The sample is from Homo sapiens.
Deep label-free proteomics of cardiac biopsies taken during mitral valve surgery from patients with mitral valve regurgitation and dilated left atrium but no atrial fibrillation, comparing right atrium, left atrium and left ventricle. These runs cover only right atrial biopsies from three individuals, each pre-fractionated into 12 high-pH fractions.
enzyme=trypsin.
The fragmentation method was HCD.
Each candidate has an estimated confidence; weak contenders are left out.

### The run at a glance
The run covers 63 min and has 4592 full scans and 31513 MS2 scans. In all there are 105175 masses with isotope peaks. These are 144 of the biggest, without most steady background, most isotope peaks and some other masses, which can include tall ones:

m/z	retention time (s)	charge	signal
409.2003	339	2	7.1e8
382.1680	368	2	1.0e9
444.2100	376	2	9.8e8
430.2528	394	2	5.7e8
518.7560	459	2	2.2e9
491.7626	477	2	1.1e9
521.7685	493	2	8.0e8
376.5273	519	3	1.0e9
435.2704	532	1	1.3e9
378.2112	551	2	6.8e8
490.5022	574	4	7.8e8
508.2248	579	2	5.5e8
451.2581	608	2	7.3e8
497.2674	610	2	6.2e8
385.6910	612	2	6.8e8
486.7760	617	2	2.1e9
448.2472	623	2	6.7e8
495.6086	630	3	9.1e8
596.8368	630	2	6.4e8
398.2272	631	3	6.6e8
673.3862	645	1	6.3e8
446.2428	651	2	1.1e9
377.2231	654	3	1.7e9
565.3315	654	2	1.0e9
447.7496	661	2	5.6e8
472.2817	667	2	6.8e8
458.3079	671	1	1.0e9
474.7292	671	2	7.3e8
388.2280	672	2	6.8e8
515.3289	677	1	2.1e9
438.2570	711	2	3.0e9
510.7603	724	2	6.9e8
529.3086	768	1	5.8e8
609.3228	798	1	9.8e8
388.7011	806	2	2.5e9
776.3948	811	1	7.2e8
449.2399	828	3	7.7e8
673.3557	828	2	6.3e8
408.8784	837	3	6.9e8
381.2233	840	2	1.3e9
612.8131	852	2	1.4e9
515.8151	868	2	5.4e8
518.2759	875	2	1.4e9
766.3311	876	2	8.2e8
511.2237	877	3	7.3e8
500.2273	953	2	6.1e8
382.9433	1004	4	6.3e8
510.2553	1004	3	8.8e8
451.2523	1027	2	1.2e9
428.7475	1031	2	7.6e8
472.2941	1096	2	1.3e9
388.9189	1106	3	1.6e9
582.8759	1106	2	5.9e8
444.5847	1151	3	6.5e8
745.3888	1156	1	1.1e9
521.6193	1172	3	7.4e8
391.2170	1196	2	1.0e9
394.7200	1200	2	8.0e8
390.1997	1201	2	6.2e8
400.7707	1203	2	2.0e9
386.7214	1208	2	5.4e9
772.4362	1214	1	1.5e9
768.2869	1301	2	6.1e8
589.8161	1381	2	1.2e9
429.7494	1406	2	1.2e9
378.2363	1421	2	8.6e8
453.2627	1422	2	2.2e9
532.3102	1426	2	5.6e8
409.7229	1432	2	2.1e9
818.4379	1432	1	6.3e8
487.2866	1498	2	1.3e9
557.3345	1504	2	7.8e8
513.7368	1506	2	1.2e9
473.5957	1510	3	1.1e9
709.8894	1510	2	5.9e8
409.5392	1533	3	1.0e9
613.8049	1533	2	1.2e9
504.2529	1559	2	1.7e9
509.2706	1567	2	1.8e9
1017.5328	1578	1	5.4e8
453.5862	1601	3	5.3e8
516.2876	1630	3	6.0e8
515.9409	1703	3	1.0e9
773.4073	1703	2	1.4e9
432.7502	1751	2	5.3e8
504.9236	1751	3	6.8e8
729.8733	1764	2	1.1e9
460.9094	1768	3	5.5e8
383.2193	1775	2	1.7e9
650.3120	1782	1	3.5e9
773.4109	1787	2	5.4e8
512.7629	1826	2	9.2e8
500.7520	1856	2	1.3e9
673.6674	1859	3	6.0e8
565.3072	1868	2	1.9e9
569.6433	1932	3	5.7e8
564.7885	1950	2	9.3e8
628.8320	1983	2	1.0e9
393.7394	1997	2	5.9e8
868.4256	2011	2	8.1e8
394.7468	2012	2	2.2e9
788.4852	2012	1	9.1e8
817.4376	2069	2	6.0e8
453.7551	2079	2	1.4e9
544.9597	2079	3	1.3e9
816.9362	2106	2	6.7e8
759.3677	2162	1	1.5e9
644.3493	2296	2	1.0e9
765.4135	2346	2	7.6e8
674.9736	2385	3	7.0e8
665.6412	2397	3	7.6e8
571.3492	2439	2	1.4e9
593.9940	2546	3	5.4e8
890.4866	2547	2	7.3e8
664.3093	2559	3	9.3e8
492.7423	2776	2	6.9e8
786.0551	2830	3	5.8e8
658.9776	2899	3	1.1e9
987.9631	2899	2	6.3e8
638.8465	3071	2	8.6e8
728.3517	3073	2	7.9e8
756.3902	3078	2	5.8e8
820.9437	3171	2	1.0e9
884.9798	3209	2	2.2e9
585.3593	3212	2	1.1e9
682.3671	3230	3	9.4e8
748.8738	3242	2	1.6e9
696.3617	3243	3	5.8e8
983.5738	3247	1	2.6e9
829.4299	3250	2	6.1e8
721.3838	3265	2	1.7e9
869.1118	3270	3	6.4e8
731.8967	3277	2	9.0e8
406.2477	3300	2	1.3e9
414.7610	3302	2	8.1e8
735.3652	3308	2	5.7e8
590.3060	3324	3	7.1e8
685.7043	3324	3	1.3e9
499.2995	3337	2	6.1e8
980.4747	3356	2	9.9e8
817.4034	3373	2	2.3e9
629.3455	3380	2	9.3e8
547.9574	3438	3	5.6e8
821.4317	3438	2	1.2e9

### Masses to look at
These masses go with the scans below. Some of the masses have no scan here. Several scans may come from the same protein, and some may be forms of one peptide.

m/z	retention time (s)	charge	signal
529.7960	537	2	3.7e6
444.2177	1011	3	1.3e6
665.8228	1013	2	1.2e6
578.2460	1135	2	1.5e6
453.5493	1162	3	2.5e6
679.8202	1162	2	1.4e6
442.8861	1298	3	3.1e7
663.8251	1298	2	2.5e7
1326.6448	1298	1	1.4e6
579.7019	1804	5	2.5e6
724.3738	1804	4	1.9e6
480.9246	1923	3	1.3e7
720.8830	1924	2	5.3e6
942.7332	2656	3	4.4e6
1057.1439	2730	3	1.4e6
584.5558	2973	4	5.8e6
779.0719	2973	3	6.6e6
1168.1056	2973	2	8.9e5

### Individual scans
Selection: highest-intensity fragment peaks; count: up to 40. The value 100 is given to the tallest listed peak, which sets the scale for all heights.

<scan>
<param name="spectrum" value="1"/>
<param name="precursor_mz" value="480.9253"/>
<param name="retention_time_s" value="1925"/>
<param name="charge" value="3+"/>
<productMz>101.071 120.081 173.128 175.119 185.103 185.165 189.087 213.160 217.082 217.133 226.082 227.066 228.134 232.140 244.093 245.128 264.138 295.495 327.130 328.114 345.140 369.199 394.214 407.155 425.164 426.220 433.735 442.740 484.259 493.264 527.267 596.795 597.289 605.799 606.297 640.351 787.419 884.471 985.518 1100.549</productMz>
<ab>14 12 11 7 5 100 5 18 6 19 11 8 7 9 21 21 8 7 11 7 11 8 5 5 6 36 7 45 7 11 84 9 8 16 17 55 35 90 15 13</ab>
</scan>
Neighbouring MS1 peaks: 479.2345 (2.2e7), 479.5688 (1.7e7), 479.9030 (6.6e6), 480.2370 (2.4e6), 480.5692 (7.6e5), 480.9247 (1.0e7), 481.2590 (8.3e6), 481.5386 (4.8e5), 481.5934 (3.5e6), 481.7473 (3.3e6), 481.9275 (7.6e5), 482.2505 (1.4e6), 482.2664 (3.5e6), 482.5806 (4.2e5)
Peptide candidates:
- LVQDTPFLTGHGR [almost certain, 99%]
Matched peaks: 185.165 = a2, 884.471 = y8, 527.267 = y5, 640.351 = y6, 442.740 = y8++, 426.220 = y4, 787.419 = y7, 244.093 = int(QD), 245.128 = int(PF), 217.133 = int(PF-CO), 213.160 = b2, 606.297 = y11-NH3++, 605.799 = y11-H2O++, 985.518 = y9, 101.071 = Imm-Q, 1100.549 = y10, 120.081 = Imm-F, 345.140 = int(QDT), 327.130 = int(QDT-H2O), 493.264 = y9++, 232.140 = y2, 369.199 = y3, 264.138 = y5++, 175.119 = y1, 433.735 = y8-H2O++, 484.259 = y9-H2O++, 228.134 = int(VQ), 217.082 = int(DT), 394.214 = y7++, 189.087 = int(DT-CO), 185.103 = y3++

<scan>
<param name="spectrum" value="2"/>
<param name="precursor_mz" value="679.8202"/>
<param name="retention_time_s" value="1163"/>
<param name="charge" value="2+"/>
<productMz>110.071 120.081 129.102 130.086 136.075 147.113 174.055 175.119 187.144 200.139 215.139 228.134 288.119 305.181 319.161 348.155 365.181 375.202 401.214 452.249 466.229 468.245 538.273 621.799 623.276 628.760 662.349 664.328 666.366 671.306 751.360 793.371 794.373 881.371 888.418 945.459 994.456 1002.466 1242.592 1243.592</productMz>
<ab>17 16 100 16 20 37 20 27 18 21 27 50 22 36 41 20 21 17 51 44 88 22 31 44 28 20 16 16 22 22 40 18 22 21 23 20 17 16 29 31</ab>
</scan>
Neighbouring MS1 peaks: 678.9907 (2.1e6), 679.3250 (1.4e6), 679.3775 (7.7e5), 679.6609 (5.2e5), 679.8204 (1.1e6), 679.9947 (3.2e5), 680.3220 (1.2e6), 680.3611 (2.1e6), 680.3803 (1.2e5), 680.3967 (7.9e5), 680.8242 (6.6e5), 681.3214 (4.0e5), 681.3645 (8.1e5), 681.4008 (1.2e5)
Peptide candidates:
- LNENHSGELW[Dioxidation]K [highly likely, 90%]
Matched peaks: 129.102 = y1-H2O, 228.134 = b2, 751.360 = y6, 147.113 = y1, 623.276 = y10++, 888.418 = y7, 671.306 = prec-NH3++, 365.181 = y2, 881.371 = b8, 200.139 = a2, 348.155 = b6++, 110.071 = Imm-H, 994.456 = b9, 664.328 = y5, 130.086 = y1-NH3, 1002.466 = y8

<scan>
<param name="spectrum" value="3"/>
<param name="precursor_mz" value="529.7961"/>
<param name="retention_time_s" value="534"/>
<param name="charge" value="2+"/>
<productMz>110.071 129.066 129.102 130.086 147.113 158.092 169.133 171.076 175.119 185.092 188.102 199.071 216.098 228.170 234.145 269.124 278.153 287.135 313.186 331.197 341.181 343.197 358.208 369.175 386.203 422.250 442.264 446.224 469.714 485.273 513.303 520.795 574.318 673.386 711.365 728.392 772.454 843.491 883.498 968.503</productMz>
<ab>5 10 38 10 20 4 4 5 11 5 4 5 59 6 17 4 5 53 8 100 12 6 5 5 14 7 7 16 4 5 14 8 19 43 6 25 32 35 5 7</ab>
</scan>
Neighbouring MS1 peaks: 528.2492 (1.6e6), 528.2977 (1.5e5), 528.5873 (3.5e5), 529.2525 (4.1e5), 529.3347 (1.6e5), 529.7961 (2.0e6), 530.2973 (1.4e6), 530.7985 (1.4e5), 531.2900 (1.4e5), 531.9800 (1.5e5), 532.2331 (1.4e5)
Peptide candidates:
- TNAVVKDPSK [almost certain, 99%]
Matched peaks: 331.197 = y3, 216.098 = b2, 287.135 = b3, 673.386 = y6, 129.102 = y1-H2O, 843.491 = y8, 772.454 = y7, 728.392 = b7, 147.113 = y1, 574.318 = y5, 234.145 = y2, 446.224 = y4, 386.203 = b4, 341.181 = int(KDP), 130.086 = y1-NH3, 313.186 = y3-H2O, 520.795 = prec-H2O++, 442.264 = int(VVKD), 422.250 = y8++, 343.197 = int(VKD), 711.365 = b7-NH3, 228.170 = int(VK), 199.071 = b2-NH3, 358.208 = a4, 185.092 = int(PS), 485.273 = b5, 369.175 = b4-NH3, 188.102 = a2, 269.124 = b3-H2O

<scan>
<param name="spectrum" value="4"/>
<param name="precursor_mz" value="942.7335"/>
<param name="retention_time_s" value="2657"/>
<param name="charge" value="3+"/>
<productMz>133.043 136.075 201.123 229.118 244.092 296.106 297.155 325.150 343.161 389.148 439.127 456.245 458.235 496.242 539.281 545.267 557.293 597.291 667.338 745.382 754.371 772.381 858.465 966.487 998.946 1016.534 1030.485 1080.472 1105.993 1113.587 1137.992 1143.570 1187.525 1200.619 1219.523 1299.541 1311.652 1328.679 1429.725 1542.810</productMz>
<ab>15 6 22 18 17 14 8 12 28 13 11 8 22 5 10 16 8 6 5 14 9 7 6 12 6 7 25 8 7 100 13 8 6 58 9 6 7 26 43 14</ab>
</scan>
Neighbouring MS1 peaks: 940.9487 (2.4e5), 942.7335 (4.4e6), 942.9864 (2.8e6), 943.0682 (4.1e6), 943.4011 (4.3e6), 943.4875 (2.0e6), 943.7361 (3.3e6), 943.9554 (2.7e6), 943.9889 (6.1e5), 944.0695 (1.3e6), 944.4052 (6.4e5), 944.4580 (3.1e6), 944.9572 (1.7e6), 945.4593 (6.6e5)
Peptide candidates:
- VEC[Carbamidomethyl]YDYDNDGSHDLIGTFQTTM[Oxidation]TK [highly likely, 90%]
Matched peaks: 1030.485 = y9, 201.123 = a2, 229.118 = b2, 133.043 = Imm-C(cam), 389.148 = b3, 1137.992 = y20++, 966.487 = y9-CH4SO, 439.127 = int(C[Carbamidomethyl]YD), 1219.523 = y21++, 1143.570 = y10, 1080.472 = y19++, 1105.993 = y20-CH4SO++, 998.946 = y18++, 597.291 = y5, 136.075 = Imm-Y, 1299.541 = y22++, 1187.525 = y21-CH4SO++, 496.242 = y4

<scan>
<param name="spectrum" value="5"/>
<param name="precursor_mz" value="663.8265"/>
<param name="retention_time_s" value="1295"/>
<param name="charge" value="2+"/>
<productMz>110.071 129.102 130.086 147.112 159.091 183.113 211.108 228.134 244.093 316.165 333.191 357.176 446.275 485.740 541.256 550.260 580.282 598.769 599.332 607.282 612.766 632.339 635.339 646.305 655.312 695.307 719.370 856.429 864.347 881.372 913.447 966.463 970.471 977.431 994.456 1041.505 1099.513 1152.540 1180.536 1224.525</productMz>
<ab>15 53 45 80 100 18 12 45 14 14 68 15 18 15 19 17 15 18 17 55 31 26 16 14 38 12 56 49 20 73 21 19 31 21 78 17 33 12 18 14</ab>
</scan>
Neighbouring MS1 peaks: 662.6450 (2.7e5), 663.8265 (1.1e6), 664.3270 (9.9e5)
Compared with scan 2, the neutral mass is about 31.99 Da lighter. Shared peaks include that scan's b2, b8, b9 and y1. Moved by the same mass: that scan's y2 to 333.191, y5 to 632.339, y6 to 719.370, y7 to 856.429, y8 to 970.471.
Peptide candidates:
- LNENHSGELWK [almost certain, 99%]
Matched peaks: 159.091 = Imm-W, 147.112 = y1, 994.456 = b9, 881.372 = b8, 333.191 = y2, 719.370 = y6, 607.282 = y10++, 129.102 = y1-H2O, 856.429 = y7, 228.134 = b2, 130.086 = y1-NH3, 655.312 = prec-NH3++, 1099.513 = y9, 970.471 = y8, 632.339 = y5, 977.431 = b9-NH3, 864.347 = b8-NH3, 541.256 = y9-H2O++, 966.463 = a9, 598.769 = y10-NH3++, 1180.536 = b10, 446.275 = y3, 550.260 = y9++, 485.740 = y8++, 110.071 = Imm-H, 357.176 = b3, 244.093 = int(NE), 316.165 = y2-NH3, 1152.540 = a10, 695.307 = b6, 211.108 = b2-NH3

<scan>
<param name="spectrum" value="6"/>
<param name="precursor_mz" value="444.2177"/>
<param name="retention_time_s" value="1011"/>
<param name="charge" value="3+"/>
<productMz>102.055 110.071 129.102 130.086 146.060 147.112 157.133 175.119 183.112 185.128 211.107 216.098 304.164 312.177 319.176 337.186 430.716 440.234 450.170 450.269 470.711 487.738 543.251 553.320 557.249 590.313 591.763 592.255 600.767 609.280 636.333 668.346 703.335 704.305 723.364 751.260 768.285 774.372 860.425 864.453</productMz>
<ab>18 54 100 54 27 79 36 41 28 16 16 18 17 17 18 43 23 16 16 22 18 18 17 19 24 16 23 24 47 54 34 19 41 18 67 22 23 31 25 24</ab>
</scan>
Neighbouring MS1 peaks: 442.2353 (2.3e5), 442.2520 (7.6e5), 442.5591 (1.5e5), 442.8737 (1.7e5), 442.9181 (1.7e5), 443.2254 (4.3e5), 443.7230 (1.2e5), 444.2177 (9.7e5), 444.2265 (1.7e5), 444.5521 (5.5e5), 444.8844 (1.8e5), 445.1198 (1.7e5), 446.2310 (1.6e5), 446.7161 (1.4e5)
Relative to scan 5, this peptide measures about 3.99 Da heavier. Shared peaks include that scan's y1. Moved by the same mass: that scan's y2 to 337.186, y3 to 450.269, y5 to 636.333, y6 to 723.364, y7 to 860.425.
Peptide candidates:
- LNENHSGELW[Trp->Kynurenin]K [highly likely, 90%]
Matched peaks: 129.102 = y1-H2O, 147.112 = y1, 723.364 = y6, 130.086 = y1-NH3, 110.071 = Imm-H, 609.280 = y10++, 600.767 = y10-NH3++, 337.186 = y2, 636.333 = y5, 860.425 = y7, 430.716 = y7++, 450.269 = y3, 319.176 = y2-H2O, 102.055 = Imm-E, 487.738 = y8++, 543.251 = y9-H2O++, 304.164 = int(LW[Trp->Kynurenin]), 211.107 = b2-NH3

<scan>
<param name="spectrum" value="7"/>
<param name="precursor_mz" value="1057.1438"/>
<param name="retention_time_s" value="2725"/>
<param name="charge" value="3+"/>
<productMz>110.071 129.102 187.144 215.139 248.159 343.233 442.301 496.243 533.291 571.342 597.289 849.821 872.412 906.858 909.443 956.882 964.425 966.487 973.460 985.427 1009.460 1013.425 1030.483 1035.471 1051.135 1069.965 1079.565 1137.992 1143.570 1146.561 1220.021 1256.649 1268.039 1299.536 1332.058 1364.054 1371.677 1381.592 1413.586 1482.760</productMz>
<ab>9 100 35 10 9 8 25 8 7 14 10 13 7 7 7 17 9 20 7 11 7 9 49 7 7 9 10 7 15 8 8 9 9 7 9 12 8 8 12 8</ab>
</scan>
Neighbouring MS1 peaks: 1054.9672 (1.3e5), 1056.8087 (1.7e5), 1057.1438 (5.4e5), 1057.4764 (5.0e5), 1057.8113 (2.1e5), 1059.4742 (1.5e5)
Peptide candidates:
- TIKVEC[Carbamidomethyl]YDYDNDGSHDLIGTFQTTM[Oxidation]TK picked at isotope +1 [almost certain, 99%]
Matched peaks: 129.102 = y1-H2O, 1030.483 = y9, 187.144 = a2, 442.301 = b4, 966.487 = y9-CH4SO, 956.882 = b16++, 1143.570 = y10, 571.342 = b5, 1364.054 = y23++, 1413.586 = y24++, 985.427 = y25+++, 215.139 = b2, 1079.565 = y10-CH4SO, 597.289 = y5, 1256.649 = y11, 1332.058 = y23-CH4SO++, 110.071 = Imm-H, 1069.965 = b18++, 1013.425 = b17++, 248.159 = y2, 496.243 = y4, 1371.677 = y12, 343.233 = b3, 1381.592 = y24-CH4SO++, 1299.536 = y22++, 1035.471 = prec-CH4SO+++, 1051.135 = prec-NH3+++, 973.460 = y8, 533.291 = y5-CH4SO, 872.412 = y7, 1137.992 = y20++, 1009.460 = b8

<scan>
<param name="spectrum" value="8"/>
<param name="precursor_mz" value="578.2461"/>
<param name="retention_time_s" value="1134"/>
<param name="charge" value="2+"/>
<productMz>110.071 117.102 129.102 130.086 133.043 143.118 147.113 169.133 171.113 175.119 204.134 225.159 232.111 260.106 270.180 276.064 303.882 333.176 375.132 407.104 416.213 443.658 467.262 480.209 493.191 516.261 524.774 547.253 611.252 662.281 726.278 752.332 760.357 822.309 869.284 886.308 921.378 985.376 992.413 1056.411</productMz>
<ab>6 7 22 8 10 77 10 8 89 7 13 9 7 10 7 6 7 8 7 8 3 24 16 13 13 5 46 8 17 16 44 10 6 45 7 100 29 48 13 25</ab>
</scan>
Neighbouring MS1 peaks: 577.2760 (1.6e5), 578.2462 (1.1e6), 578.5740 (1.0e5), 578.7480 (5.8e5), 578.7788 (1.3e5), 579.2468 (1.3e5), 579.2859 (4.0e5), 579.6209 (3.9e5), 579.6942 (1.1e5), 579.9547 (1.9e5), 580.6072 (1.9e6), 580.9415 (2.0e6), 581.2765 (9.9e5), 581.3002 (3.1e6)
Peptide candidates:
- VAVC[Carbamidomethyl]DMM[Oxidation]EGK [highly likely, 95%]
Matched peaks: 886.308 = y7, 171.113 = b2, 143.118 = a2, 985.376 = y8, 822.309 = y7-CH4SO, 726.278 = y6, 921.378 = y8-CH4SO, 1056.411 = y9, 443.658 = y7++, 129.102 = y1-H2O, 611.252 = y5, 662.281 = y6-CH4SO, 204.134 = y2, 480.209 = y4, 992.413 = y9-CH4SO, 493.191 = y8++, 147.113 = y1, 133.043 = Imm-C(cam), 260.106 = int(VC[Carbamidomethyl]), 333.176 = y3, 547.253 = y5-CH4SO, 130.086 = y1-NH3, 407.104 = int(C[Carbamidomethyl]DM), 270.180 = b3, 869.284 = y7-NH3, 375.132 = int(VC[Carbamidomethyl]D), 232.111 = int(VC[Carbamidomethyl]-CO), 276.064 = int(C[Carbamidomethyl]D), 416.213 = y4-CH4SO

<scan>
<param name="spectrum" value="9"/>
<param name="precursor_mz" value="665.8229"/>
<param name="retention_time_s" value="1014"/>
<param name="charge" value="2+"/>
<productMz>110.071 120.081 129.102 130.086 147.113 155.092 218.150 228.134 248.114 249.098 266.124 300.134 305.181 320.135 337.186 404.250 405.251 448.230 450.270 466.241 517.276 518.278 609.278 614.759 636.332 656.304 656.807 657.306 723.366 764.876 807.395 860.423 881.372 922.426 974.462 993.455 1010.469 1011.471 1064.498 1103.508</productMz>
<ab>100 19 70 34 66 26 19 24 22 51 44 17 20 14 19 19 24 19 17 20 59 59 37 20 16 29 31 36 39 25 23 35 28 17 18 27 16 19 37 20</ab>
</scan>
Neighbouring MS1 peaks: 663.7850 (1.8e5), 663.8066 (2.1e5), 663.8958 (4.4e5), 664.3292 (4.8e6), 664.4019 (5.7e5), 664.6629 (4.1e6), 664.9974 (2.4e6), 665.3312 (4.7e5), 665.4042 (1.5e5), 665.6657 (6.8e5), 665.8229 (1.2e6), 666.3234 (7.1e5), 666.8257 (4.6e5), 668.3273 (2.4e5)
The same neutral mass as scan 6, at another charge and at about the same time. The peaks in common include scan 6's y1, y2, y3, y5, y6, y7 and y10++.
Peptide candidates:
- LNENHSGELW[Trp->Kynurenin]K [highly likely, 90%]
Matched peaks: 110.071 = Imm-H, 129.102 = y1-H2O, 147.113 = y1, 723.366 = y6, 609.278 = y10++, 657.306 = prec-NH3++, 860.423 = y7, 130.086 = y1-NH3, 881.372 = b8, 228.134 = b2, 1103.508 = y9, 337.186 = y2, 974.462 = y8, 450.270 = y3, 636.332 = y5

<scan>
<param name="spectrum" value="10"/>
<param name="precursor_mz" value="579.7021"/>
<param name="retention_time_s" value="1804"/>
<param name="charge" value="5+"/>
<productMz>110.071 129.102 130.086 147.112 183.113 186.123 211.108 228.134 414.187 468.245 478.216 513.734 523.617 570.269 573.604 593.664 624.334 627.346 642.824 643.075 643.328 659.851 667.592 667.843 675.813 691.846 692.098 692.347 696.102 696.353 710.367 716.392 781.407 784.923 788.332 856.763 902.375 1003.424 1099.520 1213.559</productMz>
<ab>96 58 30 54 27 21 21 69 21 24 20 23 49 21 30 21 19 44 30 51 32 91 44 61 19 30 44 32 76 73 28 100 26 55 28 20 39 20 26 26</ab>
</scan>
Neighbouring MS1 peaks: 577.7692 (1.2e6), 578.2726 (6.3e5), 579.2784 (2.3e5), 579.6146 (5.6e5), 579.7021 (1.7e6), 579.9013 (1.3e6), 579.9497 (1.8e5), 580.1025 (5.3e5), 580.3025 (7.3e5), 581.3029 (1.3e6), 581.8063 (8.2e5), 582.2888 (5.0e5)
Peptide candidates:
- INVMNRGDDTPLHLAASHGHRDIVQK [highly likely, 90%]
Matched peaks: 716.392 = y13++, 110.071 = Imm-H, 659.851 = y12++, 228.134 = b2, 129.102 = y1-H2O, 784.923 = y14++, 147.112 = y1, 523.617 = y14+++, 627.346 = y17+++, 130.086 = y1-NH3, 1213.559 = b11, 593.664 = y16+++, 211.108 = b2-NH3, 856.763 = y23+++, 624.334 = y11++

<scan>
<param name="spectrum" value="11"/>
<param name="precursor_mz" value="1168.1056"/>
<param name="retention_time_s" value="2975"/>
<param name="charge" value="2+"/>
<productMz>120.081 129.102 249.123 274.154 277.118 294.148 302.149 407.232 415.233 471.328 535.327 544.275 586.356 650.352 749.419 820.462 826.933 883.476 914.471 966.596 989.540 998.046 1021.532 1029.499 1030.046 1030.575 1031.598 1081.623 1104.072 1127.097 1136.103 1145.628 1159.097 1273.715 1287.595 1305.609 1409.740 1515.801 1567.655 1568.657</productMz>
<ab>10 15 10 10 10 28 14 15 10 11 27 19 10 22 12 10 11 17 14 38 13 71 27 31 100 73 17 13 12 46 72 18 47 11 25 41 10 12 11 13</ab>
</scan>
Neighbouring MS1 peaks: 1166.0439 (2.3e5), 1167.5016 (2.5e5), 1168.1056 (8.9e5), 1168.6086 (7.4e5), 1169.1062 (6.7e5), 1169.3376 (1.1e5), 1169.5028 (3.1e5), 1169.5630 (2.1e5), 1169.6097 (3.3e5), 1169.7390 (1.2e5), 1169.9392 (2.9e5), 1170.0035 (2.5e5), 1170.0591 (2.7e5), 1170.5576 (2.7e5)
Peptide candidates:
- EFPGFLENQKDPLAVDKIM[Oxidation]K [almost certain, 98%]
Matched peaks: 1030.046 = y18++, 1136.103 = prec-CH4SO++, 998.046 = y18-CH4SO++, 1159.097 = prec-H2O++, 1305.609 = b11, 966.596 = y9-CH4SO, 294.148 = y2, 535.327 = y4, 1021.532 = b18++, 1287.595 = b11-H2O, 650.352 = y5, 544.275 = int(PGFLE), 1145.628 = y10, 407.232 = y3, 129.102 = y1-H2O, 302.149 = int(FPG), 1081.623 = y10-CH4SO, 749.419 = y6, 1273.715 = y11, 471.328 = y4-CH4SO, 277.118 = b2, 249.123 = a2, 820.462 = y7, 415.233 = int(PGFL), 586.356 = y5-CH4SO, 120.081 = Imm-F

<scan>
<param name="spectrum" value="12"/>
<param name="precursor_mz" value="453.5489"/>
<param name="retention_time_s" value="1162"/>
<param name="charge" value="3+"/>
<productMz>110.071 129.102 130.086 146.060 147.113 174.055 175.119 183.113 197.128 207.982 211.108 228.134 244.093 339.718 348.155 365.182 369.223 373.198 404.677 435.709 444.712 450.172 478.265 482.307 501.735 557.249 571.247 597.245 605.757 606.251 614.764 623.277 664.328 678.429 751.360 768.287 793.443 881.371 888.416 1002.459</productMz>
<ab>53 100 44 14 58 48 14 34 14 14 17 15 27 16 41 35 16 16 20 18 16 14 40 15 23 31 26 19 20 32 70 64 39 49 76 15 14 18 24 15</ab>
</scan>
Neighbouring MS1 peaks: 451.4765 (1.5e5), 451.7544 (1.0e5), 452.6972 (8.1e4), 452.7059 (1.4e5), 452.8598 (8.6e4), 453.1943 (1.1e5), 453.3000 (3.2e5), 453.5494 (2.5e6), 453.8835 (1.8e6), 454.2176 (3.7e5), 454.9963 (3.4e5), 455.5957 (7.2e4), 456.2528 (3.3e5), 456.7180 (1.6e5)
The same neutral mass as scan 2, in a different charge state and at about the same time. Recurring here: that scan's b8, y1, y2, y5, y6, y7, y8 and y10++.
Peptide candidates:
- LNENHSGELW[Dioxidation]K [highly likely, 90%]
Matched peaks: 129.102 = y1-H2O, 751.360 = y6, 614.764 = y10-NH3++, 623.277 = y10++, 147.113 = y1, 110.071 = Imm-H, 130.086 = y1-NH3, 348.155 = b6++, 478.265 = y3, 664.328 = y5, 365.182 = y2, 557.249 = y9-H2O++, 244.093 = int(NE), 888.416 = y7, 501.735 = y8++, 881.371 = b8, 435.709 = y7-H2O++, 211.108 = b2-NH3, 444.712 = y7++, 228.134 = b2, 1002.459 = y8

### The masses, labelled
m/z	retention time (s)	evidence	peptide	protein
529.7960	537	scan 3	TNAVVKDPSK	LAMA2
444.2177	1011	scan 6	LNENHSGELW[Trp->Kynurenin]K	ILK
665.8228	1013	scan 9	LNENHSGELW[Trp->Kynurenin]K	ILK
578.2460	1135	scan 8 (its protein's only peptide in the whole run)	VAVC[Carbamidomethyl]DMM[Oxidation]EGK	UBE2Z (rests on one peptide)
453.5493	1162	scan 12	LNENHSGELW[Dioxidation]K	ILK
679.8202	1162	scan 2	LNENHSGELW[Dioxidation]K	ILK
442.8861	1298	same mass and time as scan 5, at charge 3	LNENHSGELWK	ILK
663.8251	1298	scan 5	LNENHSGELWK	ILK
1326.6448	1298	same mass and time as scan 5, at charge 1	LNENHSGELWK	ILK
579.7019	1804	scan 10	INVMNRGDDTPLHLAASHGHRDIVQK	ILK
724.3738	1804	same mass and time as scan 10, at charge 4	INVMNRGDDTPLHLAASHGHRDIVQK	ILK
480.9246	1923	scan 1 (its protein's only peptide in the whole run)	LVQDTPFLTGHGR	CARD19 (rests on one peptide)
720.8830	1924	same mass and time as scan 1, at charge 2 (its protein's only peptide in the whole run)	LVQDTPFLTGHGR	CARD19 (rests on one peptide)
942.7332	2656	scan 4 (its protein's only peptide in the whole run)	VEC[Carbamidomethyl]YDYDNDGSHDLIGTFQTTM[Oxidation]TK	CPNE3 (rests on one peptide)
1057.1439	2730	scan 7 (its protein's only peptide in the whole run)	TIKVEC[Carbamidomethyl]YDYDNDGSHDLIGTFQTTM[Oxidation]TK picked at isotope +1	CPNE3 (rests on one peptide)
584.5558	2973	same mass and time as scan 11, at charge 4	EFPGFLENQKDPLAVDKIM[Oxidation]K	S100A10
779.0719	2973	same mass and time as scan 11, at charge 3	EFPGFLENQKDPLAVDKIM[Oxidation]K	S100A10
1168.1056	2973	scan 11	EFPGFLENQKDPLAVDKIM[Oxidation]K	S100A10

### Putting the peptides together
- Scans 2, 5, 6, 9, 10 and 12: 2 peptides of Scaffold protein ILK (ILK, Q13418). These scans cover residues 60-85 and 199-209 of its 452 residues.
- Scans 4 and 7: 2 peptides of Copine-3 (CPNE3, O75131). These scans cover residues 209-235 of its 537 residues.